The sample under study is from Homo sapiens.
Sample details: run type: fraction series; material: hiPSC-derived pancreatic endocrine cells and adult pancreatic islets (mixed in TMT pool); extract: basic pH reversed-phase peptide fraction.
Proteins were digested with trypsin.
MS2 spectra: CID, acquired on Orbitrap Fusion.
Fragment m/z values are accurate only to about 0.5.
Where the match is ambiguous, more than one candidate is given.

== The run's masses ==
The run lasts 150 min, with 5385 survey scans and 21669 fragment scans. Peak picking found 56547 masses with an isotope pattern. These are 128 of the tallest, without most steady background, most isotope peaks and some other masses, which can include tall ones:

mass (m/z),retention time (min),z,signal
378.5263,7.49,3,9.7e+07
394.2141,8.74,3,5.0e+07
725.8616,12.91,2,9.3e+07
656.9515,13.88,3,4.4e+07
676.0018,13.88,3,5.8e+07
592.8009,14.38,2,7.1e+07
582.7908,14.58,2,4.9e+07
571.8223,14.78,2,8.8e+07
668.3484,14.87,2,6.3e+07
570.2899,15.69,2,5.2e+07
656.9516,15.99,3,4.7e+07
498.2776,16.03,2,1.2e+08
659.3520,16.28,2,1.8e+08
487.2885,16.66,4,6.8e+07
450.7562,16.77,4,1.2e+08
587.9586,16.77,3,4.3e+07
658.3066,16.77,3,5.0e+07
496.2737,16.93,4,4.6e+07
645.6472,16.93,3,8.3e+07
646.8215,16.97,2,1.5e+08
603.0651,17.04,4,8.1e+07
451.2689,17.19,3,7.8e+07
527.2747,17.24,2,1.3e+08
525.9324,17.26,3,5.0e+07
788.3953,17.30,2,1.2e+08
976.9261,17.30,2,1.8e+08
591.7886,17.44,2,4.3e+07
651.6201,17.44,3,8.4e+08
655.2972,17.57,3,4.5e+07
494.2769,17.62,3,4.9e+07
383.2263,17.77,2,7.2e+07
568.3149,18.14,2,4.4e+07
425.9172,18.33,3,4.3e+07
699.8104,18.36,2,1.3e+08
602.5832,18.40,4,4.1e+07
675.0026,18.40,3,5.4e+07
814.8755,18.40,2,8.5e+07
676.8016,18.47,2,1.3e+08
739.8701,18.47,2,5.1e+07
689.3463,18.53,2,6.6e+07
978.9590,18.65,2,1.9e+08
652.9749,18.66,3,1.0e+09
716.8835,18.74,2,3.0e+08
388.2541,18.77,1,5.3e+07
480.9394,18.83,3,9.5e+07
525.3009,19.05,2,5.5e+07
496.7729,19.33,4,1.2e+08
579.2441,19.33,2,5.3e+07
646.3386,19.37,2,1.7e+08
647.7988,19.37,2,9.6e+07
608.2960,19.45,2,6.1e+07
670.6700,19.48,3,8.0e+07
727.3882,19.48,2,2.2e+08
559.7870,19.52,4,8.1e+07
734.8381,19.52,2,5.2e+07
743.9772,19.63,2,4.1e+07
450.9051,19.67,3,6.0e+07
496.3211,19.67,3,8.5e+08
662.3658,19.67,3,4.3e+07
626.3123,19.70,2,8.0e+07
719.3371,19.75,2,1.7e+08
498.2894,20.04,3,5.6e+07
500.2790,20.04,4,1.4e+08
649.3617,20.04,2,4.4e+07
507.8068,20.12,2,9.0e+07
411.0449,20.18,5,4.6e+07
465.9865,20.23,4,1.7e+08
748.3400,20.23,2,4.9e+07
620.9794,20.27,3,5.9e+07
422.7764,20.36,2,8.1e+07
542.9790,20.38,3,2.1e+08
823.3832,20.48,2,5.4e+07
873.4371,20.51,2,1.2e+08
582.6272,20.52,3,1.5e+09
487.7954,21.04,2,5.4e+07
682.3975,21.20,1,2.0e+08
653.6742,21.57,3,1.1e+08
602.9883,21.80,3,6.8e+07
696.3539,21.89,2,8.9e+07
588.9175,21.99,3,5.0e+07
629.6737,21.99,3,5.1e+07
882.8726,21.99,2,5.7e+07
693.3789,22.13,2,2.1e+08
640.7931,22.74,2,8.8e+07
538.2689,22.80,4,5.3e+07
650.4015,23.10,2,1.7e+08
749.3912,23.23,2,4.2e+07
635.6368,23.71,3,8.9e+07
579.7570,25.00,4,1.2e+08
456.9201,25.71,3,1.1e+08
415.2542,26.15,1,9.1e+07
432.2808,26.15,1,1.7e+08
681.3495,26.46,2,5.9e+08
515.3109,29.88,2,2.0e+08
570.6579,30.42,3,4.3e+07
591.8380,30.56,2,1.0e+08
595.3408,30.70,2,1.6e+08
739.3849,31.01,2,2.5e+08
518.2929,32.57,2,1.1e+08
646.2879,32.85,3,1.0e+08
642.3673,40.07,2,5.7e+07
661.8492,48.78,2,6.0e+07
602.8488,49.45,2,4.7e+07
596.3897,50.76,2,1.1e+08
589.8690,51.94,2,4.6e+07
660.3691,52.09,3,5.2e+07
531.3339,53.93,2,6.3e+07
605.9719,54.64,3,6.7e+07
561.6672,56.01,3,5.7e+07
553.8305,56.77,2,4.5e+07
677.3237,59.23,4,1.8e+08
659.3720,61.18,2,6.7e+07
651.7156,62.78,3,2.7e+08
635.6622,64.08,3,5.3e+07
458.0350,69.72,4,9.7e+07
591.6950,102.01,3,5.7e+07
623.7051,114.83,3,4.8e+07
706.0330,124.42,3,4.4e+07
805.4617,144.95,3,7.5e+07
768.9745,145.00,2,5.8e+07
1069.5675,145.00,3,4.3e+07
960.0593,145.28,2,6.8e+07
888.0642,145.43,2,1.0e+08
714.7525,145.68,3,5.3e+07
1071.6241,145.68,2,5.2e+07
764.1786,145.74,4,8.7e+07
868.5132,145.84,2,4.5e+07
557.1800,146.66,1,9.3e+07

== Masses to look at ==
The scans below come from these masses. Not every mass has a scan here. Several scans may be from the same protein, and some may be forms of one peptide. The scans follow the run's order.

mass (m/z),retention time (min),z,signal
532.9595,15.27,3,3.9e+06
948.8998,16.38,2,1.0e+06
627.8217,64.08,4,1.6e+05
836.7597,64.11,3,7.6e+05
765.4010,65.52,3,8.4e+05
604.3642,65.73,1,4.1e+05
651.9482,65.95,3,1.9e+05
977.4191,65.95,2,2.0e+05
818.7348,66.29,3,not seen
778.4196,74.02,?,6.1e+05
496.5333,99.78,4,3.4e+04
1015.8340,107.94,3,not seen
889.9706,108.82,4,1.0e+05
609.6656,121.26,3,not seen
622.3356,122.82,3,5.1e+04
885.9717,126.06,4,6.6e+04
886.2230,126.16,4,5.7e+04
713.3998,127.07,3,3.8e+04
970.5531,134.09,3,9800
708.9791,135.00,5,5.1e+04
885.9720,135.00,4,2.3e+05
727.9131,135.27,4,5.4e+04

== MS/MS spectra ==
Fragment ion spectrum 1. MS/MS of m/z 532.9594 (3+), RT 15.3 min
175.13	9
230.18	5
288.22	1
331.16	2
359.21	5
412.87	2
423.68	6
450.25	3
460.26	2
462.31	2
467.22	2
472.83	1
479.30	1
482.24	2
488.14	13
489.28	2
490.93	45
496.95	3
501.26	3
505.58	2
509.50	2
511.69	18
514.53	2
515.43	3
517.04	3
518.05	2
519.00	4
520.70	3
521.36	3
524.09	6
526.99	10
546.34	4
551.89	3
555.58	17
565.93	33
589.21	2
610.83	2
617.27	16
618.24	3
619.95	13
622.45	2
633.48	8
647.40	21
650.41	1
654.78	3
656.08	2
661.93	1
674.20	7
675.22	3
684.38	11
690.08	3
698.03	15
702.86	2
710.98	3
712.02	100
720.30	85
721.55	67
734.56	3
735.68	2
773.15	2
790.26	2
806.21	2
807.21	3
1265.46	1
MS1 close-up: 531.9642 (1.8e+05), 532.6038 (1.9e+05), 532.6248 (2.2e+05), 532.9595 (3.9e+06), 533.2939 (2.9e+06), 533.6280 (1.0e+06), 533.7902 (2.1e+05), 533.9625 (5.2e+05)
Assigned peaks: 175.13 y(1) +R | 467.22 y(3) +YE | 490.93 y(6)++ +GVK(tmt) | 555.58 y(7)++ +E | 619.95 y(8)++ +E | 359.21 b(1) +(tmt)-E | 488.14 b(2) +E | 617.27 b(3) +E | 674.20 b(4) +G | 565.93 b(6)++ +VK(tmt) | 647.40 b(7)++ +Y | 712.02 b(8)++ +E | 450.25 y(3)-NH3 | 546.34 y(7)-H2O++ | 460.26 a(2) | 589.21 a(3) | 526.99 parent-H2O+++ | 489.28 b(2) M+1 | 618.24 b(3) M+1 | 675.22 b(4) M+1
Candidates, best first:
- (tmt)-EEEGVK(tmt)YER (0.99)
From: DEP domain-containing mTOR-interacting protein (DEPTOR, Q8TB45)

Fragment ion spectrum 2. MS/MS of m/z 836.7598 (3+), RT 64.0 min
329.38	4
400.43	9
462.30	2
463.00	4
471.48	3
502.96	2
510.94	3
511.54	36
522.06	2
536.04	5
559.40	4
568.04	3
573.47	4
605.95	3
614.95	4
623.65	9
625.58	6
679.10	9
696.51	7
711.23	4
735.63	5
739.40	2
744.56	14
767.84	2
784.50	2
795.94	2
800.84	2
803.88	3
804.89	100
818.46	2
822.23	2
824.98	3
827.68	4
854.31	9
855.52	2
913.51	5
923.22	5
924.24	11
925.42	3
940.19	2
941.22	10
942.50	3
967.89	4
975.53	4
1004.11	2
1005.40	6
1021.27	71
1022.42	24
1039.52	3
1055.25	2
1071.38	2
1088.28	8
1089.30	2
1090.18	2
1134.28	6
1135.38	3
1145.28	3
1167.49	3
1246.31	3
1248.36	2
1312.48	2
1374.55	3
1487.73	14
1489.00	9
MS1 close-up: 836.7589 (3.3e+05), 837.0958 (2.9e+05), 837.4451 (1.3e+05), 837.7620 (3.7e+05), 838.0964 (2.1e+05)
Assigned peaks: 924.24 y(7) | 1021.27 y(8) +P | 511.54 y(8)++ | 942.50 y(16)++ | 400.43 b(2) +(tmt)-VA | 739.40 b(5) +PQN | 854.31 b(6) +D | 941.22 b(7) +S | 1088.28 b(8) +F | 623.65 b(10)++ +GT | 1374.55 b(11) +Q | 1487.73 b(12) +L | 744.56 b(12)++ | 975.53 b(16)++ | 1039.52 b(17)++ +Q | 1167.49 b(19)++ +QQ | 1071.38 b(8)-NH3 | 679.10 y(5)-NH3 or b(11)-H2O++ | 925.42 y(7) M+1 | 1022.42 y(8) M+1 | 1089.30 b(8) M+1
Candidates, best first:
- (tmt)-VAPQNDSFGTQLPPMHQQQR (0.99)
From: a variant or close relative of Far upstream element-binding protein 1 (FUBP1, Q96AE4)

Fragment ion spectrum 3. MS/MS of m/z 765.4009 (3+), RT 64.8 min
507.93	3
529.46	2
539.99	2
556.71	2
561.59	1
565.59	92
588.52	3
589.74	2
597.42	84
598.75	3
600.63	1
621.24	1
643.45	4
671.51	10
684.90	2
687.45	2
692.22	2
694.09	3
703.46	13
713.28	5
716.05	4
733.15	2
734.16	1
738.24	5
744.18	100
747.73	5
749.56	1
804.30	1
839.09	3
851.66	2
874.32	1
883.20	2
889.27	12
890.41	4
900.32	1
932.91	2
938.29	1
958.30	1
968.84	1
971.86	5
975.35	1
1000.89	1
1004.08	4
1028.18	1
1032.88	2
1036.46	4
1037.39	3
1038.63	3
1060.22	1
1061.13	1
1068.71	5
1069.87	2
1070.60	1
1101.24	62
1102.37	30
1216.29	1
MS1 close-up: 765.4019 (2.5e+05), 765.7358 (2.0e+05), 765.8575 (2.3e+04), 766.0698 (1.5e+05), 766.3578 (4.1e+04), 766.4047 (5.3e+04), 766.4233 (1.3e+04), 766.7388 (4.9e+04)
Assigned peaks: 889.27 y(9) | 1101.24 y(11) +PD | 851.66 y(14)++ +K(tmt)ED | 597.42 b(6)++ | 703.46 b(8)++ +PD | 694.09 b(8)-H2O++ | 890.41 y(9) M+1 | 1102.37 y(11) M+1
Candidates, best first:
- (tmt)-SQM(ox)K(tmt)EDPDMASAVAAIR (0.99)
From: Translation initiation factor eIF2B subunit alpha (EIF2B1, Q14232)

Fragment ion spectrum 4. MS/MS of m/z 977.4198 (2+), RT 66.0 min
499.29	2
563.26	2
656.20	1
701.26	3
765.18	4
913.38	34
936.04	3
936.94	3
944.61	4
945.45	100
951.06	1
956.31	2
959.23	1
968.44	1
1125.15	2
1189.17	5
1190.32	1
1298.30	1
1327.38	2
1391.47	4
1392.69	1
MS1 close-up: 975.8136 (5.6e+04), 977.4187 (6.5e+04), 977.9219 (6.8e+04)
Assigned peaks: 656.20 y(5) | 1189.17 y(9) | 1391.47 y(11) +SD | 563.26 b(3) +(tmt)-AM(ox)D | 765.18 b(5) +SD | 1190.32 y(9) M+1
Candidates, best first:
- (tmt)-AM(ox)DSDWFAENYM(ox)GR (0.90)
From: Trifunctional enzyme subunit beta, mitochondrial (HADHB, P55084)

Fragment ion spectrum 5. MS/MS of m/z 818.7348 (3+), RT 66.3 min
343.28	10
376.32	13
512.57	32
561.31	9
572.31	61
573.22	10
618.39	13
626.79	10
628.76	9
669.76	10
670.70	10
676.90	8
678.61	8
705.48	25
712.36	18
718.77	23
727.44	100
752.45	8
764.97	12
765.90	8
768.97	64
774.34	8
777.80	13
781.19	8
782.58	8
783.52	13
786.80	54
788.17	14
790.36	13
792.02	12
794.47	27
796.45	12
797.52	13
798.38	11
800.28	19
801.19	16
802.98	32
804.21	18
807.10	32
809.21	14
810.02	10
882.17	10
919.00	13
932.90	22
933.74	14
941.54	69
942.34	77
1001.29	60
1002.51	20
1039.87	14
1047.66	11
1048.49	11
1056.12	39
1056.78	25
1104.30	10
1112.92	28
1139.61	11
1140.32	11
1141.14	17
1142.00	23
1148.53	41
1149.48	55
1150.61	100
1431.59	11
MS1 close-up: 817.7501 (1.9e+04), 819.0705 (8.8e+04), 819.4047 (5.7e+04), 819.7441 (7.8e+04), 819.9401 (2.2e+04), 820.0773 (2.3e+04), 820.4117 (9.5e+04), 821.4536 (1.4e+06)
Assigned peaks: no ion series assigned
Candidates, best first: unknown

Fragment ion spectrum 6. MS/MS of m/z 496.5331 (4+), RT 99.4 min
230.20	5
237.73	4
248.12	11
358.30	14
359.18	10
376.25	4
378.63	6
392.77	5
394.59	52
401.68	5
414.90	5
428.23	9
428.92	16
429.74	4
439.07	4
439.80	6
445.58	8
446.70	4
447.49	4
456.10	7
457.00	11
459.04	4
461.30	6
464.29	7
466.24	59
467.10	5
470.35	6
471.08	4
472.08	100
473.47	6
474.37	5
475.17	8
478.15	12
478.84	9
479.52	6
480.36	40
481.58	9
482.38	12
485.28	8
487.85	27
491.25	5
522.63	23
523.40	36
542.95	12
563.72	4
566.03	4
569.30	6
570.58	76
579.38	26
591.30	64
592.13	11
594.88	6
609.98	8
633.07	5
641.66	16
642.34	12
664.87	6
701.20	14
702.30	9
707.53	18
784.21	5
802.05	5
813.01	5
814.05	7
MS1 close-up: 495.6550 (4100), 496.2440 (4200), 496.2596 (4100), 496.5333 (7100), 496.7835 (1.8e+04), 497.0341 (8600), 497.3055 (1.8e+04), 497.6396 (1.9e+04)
Assigned peaks: no ion series assigned
Candidates, best first: unidentified

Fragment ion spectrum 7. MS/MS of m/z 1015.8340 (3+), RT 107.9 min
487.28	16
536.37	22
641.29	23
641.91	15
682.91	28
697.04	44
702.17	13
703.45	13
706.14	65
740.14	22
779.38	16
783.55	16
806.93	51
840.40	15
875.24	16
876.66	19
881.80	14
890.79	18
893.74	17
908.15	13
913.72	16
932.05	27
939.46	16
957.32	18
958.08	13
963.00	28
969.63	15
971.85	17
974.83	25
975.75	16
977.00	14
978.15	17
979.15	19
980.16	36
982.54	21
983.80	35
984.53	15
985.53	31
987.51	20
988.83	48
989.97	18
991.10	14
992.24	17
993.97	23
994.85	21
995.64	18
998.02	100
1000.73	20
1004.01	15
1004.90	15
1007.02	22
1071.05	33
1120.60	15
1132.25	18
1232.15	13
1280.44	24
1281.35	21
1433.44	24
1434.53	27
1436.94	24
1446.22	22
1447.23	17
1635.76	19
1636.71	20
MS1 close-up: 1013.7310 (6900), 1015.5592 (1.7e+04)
Assigned peaks: 974.83 y(6) | 536.37 y(7)++ +P | 706.14 y(10)++ +EPI | 806.93 y(12)++ +SD | 1280.44 y(19)++ | 487.28 b(3) +(tmt)-AAD | 875.24 b(6) +C(cam)EV | 1433.44 b(10) | 1635.76 b(12) +SD | 979.15 b(15)-H2O++ | 975.75 y(6) M+1 | 1434.53 b(10) M+1 | 1636.71 b(12) M+1
Candidates, best first:
- (tmt)-AADC(cam)EVEQWDSDEPIPAK(tmt)ELER (0.90)
From: Glyoxylate reductase/hydroxypyruvate reductase (GRHPR, Q9UBQ7)

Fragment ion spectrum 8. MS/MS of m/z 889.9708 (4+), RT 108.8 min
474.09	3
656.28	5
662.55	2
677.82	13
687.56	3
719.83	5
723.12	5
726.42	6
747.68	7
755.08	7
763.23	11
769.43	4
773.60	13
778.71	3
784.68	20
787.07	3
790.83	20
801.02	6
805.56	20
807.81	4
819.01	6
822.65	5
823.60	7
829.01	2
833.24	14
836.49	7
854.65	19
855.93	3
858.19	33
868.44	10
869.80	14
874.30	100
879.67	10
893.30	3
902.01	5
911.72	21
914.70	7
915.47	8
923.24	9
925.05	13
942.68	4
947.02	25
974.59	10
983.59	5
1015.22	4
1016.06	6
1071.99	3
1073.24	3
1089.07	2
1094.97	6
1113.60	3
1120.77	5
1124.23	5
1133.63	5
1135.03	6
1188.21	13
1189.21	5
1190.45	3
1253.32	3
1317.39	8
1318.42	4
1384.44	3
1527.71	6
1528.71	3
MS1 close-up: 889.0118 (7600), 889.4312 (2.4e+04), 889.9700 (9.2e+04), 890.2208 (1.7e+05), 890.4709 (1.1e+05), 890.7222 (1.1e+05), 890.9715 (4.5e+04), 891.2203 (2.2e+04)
Assigned peaks: 474.09 y(4)++ | 662.55 y(7)++ +TM(ox)E | 755.08 y(9)++ +AN | 805.56 y(10)++ +T | 911.72 y(12)++ +LV | 947.02 y(13)++ +A | 677.82 y(14)+++ +H | 1120.77 y(16)++ +PL | 790.83 y(17)+++ +E | 1384.44 y(21)++ | 923.24 y(21)+++ | 1527.71 b(12) | 833.24 b(13)++ +H | 868.44 b(14)++ +A | 925.05 b(15)++ +L | 974.59 b(16)++ +V | 784.68 y(17)-H2O+++ | 1528.71 b(12) M+1
Candidates, best first:
- (tmt)-DGQM(ox)LPGEDEPLHALVTANTM(ox)ENVK(tmt)K(tmt) (0.99)
From: Splicing factor 1 (SF1, Q15637)

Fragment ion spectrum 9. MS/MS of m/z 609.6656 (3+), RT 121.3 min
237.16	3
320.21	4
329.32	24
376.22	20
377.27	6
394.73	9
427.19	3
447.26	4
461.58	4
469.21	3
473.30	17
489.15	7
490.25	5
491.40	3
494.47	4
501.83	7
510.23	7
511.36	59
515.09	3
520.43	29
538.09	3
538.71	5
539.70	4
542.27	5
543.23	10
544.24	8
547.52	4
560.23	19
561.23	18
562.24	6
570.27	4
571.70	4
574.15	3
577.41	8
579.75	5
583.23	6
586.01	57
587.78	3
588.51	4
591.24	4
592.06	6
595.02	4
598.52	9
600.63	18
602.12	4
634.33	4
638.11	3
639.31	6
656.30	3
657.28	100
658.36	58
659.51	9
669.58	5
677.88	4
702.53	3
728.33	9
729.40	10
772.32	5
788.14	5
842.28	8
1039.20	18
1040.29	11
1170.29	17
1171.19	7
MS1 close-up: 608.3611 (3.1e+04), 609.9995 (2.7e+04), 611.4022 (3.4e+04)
Assigned peaks: 376.22 y(1) +K(tmt) | 473.30 y(2) +P | 560.23 y(3) +S | 657.28 y(4) +P | 329.32 y(4)++ | 394.73 y(5)++ +M | 1039.20 b(7) | 520.43 b(7)++ | 1170.29 b(8) +M | 586.01 b(8)++ | 634.33 b(9)++ +P | 677.88 b(10)++ +S | 542.27 y(3)-H2O | 543.23 y(3)-NH3 | 639.31 y(4)-H2O | 511.36 b(7)-H2O++ | 377.27 y(1) M+1 | 1040.29 b(7) M+1 | 1171.19 b(8) M+1
Candidates, best first:
- (tmt)-IM(ox)N(deam)TFSVMPSPK(tmt) (0.95)
From: Tubulin beta-2A chain (TUBB2A, Q13885) (or a close relative)

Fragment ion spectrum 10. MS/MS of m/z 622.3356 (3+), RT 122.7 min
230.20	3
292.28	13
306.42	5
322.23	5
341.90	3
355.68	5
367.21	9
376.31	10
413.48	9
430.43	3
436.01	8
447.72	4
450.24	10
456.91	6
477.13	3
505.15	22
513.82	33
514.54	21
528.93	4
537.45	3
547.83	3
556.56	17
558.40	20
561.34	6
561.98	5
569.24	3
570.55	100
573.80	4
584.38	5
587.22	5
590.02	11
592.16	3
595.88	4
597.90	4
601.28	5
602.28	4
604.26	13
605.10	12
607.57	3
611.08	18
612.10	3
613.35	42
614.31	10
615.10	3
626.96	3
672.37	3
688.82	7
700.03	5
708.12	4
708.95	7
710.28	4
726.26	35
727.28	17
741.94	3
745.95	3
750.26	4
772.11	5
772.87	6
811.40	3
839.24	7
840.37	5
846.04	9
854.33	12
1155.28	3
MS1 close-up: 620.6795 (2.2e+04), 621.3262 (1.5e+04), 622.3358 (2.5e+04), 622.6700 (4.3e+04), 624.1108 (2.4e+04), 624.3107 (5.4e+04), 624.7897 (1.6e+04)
Assigned peaks: 322.23 y(2) +FR | 450.24 y(3) +Q | 613.35 y(4) +Y | 726.26 y(5) +L | 477.13 y(7)++ +NL | 367.21 b(1) +(tmt)-H | 611.08 b(3) +PF | 710.28 b(4) +V | 413.48 b(5)++ +D | 456.91 b(6)++ +S | 513.82 b(7)++ +N | 570.55 b(8)++ +L | 626.96 b(9)++ +L | 846.04 b(12)++ +YQF | 505.15 b(7)-NH3++ or b(7)-H2O++ | 612.10 b(3) M+1 | 614.31 y(4) M+1 | 727.28 y(5) M+1
Candidates, best first:
- (tmt)-HPFVDSNLLYQFR (0.99)
From: DEP domain-containing mTOR-interacting protein (DEPTOR, Q8TB45)

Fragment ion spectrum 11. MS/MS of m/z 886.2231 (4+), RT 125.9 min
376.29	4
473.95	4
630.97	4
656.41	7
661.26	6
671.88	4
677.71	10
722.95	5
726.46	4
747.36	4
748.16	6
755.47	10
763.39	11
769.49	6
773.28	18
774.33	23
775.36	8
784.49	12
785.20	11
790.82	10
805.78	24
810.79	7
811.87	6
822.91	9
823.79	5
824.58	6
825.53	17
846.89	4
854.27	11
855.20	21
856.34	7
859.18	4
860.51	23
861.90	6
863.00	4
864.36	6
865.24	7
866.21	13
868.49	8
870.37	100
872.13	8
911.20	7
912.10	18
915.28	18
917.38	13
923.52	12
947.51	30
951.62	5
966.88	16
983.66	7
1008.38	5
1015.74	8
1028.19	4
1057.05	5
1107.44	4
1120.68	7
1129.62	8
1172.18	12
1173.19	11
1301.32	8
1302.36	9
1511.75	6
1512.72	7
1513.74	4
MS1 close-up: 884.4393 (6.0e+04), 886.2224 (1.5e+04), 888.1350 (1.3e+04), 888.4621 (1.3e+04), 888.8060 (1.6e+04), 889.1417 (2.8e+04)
Assigned peaks: 376.29 y(1) +K(tmt) | 473.95 y(4)++ +NVK(tmt) | 805.78 y(10)++ | 855.20 y(11)++ +V | 947.51 y(13)++ +AL | 1015.74 y(14)++ +H | 677.71 y(14)+++ | 1120.68 y(16)++ +PL | 790.82 y(17)+++ +E | 872.13 y(19)+++ +ED | 923.52 y(21)+++ +PG | 661.26 b(4) | 774.33 b(5) +L | 1511.75 b(12) | 860.51 b(14)++ +HA | 966.88 b(16)++ +LV | 917.38 b(15)++ or y(21)-H2O+++ | 775.36 b(5) M+1 | 1512.72 b(12) M+1
Candidates, best first:
- (tmt)-DGQMLPGEDEPLHALVTANTM(ox)ENVK(tmt)K(tmt) at M+1 (0.95)
From: Splicing factor 1 (SF1, Q15637)

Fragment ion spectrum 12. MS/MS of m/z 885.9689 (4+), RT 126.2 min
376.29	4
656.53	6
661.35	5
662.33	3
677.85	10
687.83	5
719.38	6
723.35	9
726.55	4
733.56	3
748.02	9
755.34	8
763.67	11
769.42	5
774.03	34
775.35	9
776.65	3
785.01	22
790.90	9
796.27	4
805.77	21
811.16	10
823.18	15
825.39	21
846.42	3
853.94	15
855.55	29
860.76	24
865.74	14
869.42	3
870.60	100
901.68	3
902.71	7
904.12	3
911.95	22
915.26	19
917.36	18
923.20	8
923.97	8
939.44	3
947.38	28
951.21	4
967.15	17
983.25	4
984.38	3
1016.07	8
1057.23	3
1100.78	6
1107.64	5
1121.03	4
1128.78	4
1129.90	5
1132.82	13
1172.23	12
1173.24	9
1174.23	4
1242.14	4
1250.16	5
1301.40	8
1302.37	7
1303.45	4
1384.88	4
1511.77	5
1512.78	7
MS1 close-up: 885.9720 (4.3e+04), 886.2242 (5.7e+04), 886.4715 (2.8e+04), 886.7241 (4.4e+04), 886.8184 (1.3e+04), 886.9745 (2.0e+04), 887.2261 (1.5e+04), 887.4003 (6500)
Against scan 8, the neutral mass is about 16.01 Da lighter. The peaks in common include that scan's y(10)++, y(12)++ and y(13)++. Shifted by that mass, divided by the ion's charge: scan 8's b(12) to 1511.77, b(13)++ to 825.39, b(14)++ to 860.76.
Assigned peaks: 376.29 y(1) +K(tmt) | 733.56 y(2) +K(tmt) | 719.38 y(8)++ | 805.77 y(10)++ +TA | 911.95 y(12)++ +LV | 947.38 y(13)++ +A | 1016.07 y(14)++ +H | 661.35 b(4) | 1301.40 b(10) | 1511.77 b(12) +PL | 825.39 b(13)++ +H | 860.76 b(14)++ +A | 774.03 b(20)+++ or b(5) | 917.36 b(15)++ or y(21)-H2O+++ | 662.33 b(4) M+1 | 1302.37 b(10) M+1
Candidates, best first:
- (tmt)-DGQMLPGEDEPLHALVTANTM(ox)ENVK(tmt)K(tmt) (0.99)
From: Splicing factor 1 (SF1, Q15637)

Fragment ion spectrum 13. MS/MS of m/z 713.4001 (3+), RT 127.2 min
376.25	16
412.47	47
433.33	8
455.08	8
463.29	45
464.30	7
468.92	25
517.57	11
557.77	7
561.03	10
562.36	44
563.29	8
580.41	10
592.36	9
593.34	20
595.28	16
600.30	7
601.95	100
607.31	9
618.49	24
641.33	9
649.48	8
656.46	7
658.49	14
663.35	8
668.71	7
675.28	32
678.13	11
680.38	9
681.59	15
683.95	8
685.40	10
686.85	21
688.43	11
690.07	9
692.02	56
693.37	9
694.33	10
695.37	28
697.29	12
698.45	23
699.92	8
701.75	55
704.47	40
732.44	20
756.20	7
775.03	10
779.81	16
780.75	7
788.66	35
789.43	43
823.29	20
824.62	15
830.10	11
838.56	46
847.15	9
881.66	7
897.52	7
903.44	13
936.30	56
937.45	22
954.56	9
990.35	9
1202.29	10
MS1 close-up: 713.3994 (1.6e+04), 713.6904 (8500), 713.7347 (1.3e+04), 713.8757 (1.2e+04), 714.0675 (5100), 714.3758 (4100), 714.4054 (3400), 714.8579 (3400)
Assigned peaks: 376.25 y(1) +K(tmt) | 463.29 y(2) +S | 562.36 y(3) +V | 789.43 y(5) +NL | 903.44 y(6) +N | 601.95 y(9)++ +PSN(deam) | 658.49 y(10)++ +L | 897.52 y(14)++ | 595.28 b(3) +(tmt)-DIH | 823.29 b(5) +LD | 412.47 b(5)++ | 468.92 b(6)++ +L | 517.57 b(7)++ +P | 618.49 b(9)++ +SN(deam) | 732.44 b(11)++ +NN | 788.66 b(12)++ +L | 838.56 b(13)++ +V | 649.48 y(10)-H2O++ | 779.81 b(12)-H2O++ | 680.38 a(4) | 561.03 b(8)++ or y(13)+++ | 675.28 b(10)++ or y(4) | 464.30 y(2) M+1 | 563.29 y(3) M+1
Candidates, best first:
- (tmt)-DIHLDLPSN(deam)NNLVSK(tmt) (0.85)
- (tmt)-DIHLDLPSNN(deam)NLVSK(tmt) (0.05)
These differ only in where the modification sits.
From: Protein SON (SON, P18583)

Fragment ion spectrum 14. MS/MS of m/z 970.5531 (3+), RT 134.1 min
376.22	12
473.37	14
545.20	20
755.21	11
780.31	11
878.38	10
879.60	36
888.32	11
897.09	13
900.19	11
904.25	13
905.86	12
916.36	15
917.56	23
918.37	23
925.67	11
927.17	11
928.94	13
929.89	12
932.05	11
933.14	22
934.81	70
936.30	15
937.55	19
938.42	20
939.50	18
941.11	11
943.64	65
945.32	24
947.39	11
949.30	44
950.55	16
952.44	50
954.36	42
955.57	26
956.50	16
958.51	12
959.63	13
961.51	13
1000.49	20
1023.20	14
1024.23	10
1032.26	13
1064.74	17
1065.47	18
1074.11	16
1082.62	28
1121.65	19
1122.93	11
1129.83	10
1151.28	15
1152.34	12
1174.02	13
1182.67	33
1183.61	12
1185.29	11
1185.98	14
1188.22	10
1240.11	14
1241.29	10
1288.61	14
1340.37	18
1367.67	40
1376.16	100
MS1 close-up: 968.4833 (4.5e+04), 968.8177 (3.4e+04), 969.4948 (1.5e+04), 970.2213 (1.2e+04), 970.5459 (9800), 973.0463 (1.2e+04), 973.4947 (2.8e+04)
Assigned peaks: 376.22 y(1) +K(tmt) | 780.31 y(4) +LQY | 1151.28 y(7) +QNE | 918.37 y(11)++ | 1032.26 y(13)++ +VE | 1082.62 y(14)++ +T | 1182.67 y(16)++ +TV | 1240.11 y(17)++ +D | 545.20 b(3) +(tmt)-AED | 945.32 b(7) | 879.60 b(12)++ | 943.64 b(13)++ +Q | 1000.49 b(14)++ +N | 1065.47 b(15)++ +E | 1121.65 b(16)++ +L | 1185.98 b(17)++ +Q | 755.21 y(15)+++ or y(8)++ | 1152.34 y(7) M+1
Candidates, best first:
- (tmt)-AEDTVTVENVLK(tmt)QNELQYK(tmt) at M+1 (0.90)
From: Carboxypeptidase B (CPB1, P15086)

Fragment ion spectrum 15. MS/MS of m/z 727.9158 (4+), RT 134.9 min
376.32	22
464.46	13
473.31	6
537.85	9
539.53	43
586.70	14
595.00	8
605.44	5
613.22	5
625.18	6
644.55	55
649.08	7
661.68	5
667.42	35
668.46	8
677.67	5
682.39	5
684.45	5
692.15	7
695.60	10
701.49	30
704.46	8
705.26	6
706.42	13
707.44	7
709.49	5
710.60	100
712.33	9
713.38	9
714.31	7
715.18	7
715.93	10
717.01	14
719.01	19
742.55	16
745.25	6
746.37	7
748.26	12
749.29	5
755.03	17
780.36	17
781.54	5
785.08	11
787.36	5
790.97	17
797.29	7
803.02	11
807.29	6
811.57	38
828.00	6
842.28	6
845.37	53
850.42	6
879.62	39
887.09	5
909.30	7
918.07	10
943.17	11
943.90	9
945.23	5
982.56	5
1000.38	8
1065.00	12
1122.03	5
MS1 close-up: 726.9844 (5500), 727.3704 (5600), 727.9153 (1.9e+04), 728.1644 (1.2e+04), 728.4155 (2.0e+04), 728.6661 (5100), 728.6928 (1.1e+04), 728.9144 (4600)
Assigned peaks: 376.32 y(1) +K(tmt) | 539.53 y(2) +Y | 667.42 y(3) +Q | 780.36 y(4) +L | 755.03 y(8)++ | 811.57 y(9)++ +L | 918.07 y(11)++ +NV | 982.56 y(12)++ +E | 595.00 b(9)++ | 644.55 b(10)++ +V | 879.62 b(12)++ +LK(tmt) | 943.90 b(13)++ +Q | 1065.00 b(15)++ +NE | 668.46 y(3) M+1 | 781.54 y(4) M+1
Candidates, best first:
- (tmt)-AEDTVTVENVLK(tmt)QNELQYK(tmt) (0.90)
From: Carboxypeptidase B (CPB1, P15086)

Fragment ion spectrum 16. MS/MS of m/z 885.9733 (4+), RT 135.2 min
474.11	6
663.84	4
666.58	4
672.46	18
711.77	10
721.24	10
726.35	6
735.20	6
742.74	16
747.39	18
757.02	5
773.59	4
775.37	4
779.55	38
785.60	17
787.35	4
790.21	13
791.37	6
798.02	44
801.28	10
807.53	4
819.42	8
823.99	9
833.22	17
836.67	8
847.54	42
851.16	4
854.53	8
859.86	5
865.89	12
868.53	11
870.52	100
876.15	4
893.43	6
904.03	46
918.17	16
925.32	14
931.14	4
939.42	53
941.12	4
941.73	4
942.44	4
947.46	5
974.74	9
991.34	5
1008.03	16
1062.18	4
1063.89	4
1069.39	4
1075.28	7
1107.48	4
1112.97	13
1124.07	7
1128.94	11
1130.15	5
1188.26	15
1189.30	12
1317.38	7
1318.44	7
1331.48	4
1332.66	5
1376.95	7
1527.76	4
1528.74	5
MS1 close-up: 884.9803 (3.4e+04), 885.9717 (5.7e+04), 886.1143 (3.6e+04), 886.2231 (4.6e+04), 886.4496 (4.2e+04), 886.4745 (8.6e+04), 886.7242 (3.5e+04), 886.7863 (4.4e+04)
Compared with scan 8, this peptide measures about 15.99 Da lighter. Shared peaks include that scan's b(12), b(13)++, b(14)++, b(15)++ and b(16)++. Shifted by that mass, divided by the ion's charge: that scan's y(9)++ to 747.39, y(13)++ to 939.42, y(14)+++ to 672.46, y(16)++ to 1112.97, y(21)+++ to 918.17.
Assigned peaks: 711.77 y(8)++ | 747.39 y(9)++ +A | 939.42 y(13)++ | 1008.03 y(14)++ +H | 672.46 y(14)+++ | 1112.97 y(16)++ +PL | 918.17 y(21)+++ | 790.21 b(5) | 1317.38 b(10) | 1527.76 b(12) +PL | 833.22 b(13)++ +H | 868.53 b(14)++ +A | 925.32 b(15)++ +L | 974.74 b(16)++ +V | 870.52 b(6)-NH3 | 904.03 y(12)++ or b(23)+++ | 791.37 b(5) M+1 | 1318.44 b(10) M+1
Candidates, best first:
- (tmt)-DGQM(ox)LPGEDEPLHALVTANTMENVK(tmt)K(tmt) (0.99)
From: Splicing factor 1 (SF1, Q15637)

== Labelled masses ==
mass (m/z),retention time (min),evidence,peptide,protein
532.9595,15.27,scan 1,(tmt)-EEEGVK(tmt)YER,DEPTOR
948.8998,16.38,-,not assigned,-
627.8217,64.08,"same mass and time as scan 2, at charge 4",(tmt)-VAPQNDSFGTQLPPMHQQQR,a variant or close relative of FUBP1
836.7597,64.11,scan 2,(tmt)-VAPQNDSFGTQLPPMHQQQR,a variant or close relative of FUBP1
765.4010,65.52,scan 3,(tmt)-SQM(ox)K(tmt)EDPDMASAVAAIR,EIF2B1
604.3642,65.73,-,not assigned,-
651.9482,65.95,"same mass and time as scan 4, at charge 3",(tmt)-AM(ox)DSDWFAENYM(ox)GR,HADHB
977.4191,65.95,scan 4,(tmt)-AM(ox)DSDWFAENYM(ox)GR,HADHB
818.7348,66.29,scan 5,not assigned,-
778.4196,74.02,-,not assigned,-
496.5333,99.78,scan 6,not assigned,-
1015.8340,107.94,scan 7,(tmt)-AADC(cam)EVEQWDSDEPIPAK(tmt)ELER,GRHPR
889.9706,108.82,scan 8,(tmt)-DGQM(ox)LPGEDEPLHALVTANTM(ox)ENVK(tmt)K(tmt),SF1
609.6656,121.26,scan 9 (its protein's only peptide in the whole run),(tmt)-IM(ox)N(deam)TFSVMPSPK(tmt),TUBB2A (or a close relative) (rests on one peptide)
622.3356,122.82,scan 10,(tmt)-HPFVDSNLLYQFR,DEPTOR
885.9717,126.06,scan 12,(tmt)-DGQMLPGEDEPLHALVTANTM(ox)ENVK(tmt)K(tmt),SF1
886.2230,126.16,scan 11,(tmt)-DGQMLPGEDEPLHALVTANTM(ox)ENVK(tmt)K(tmt) at M+1,SF1
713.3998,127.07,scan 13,(tmt)-DIHLDLPSN(deam)NNLVSK(tmt) (site uncertain),SON
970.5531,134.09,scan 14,(tmt)-AEDTVTVENVLK(tmt)QNELQYK(tmt) at M+1,CPB1
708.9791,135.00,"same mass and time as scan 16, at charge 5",(tmt)-DGQM(ox)LPGEDEPLHALVTANTMENVK(tmt)K(tmt),SF1
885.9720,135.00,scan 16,(tmt)-DGQM(ox)LPGEDEPLHALVTANTMENVK(tmt)K(tmt),SF1
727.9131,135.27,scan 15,(tmt)-AEDTVTVENVLK(tmt)QNELQYK(tmt),CPB1

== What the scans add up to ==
- Scans 1 and 10: 2 peptides of DEP domain-containing mTOR-interacting protein (DEPTOR, Q8TB45). These scans cover residues 155-163 and 206-218 of its 409 residues.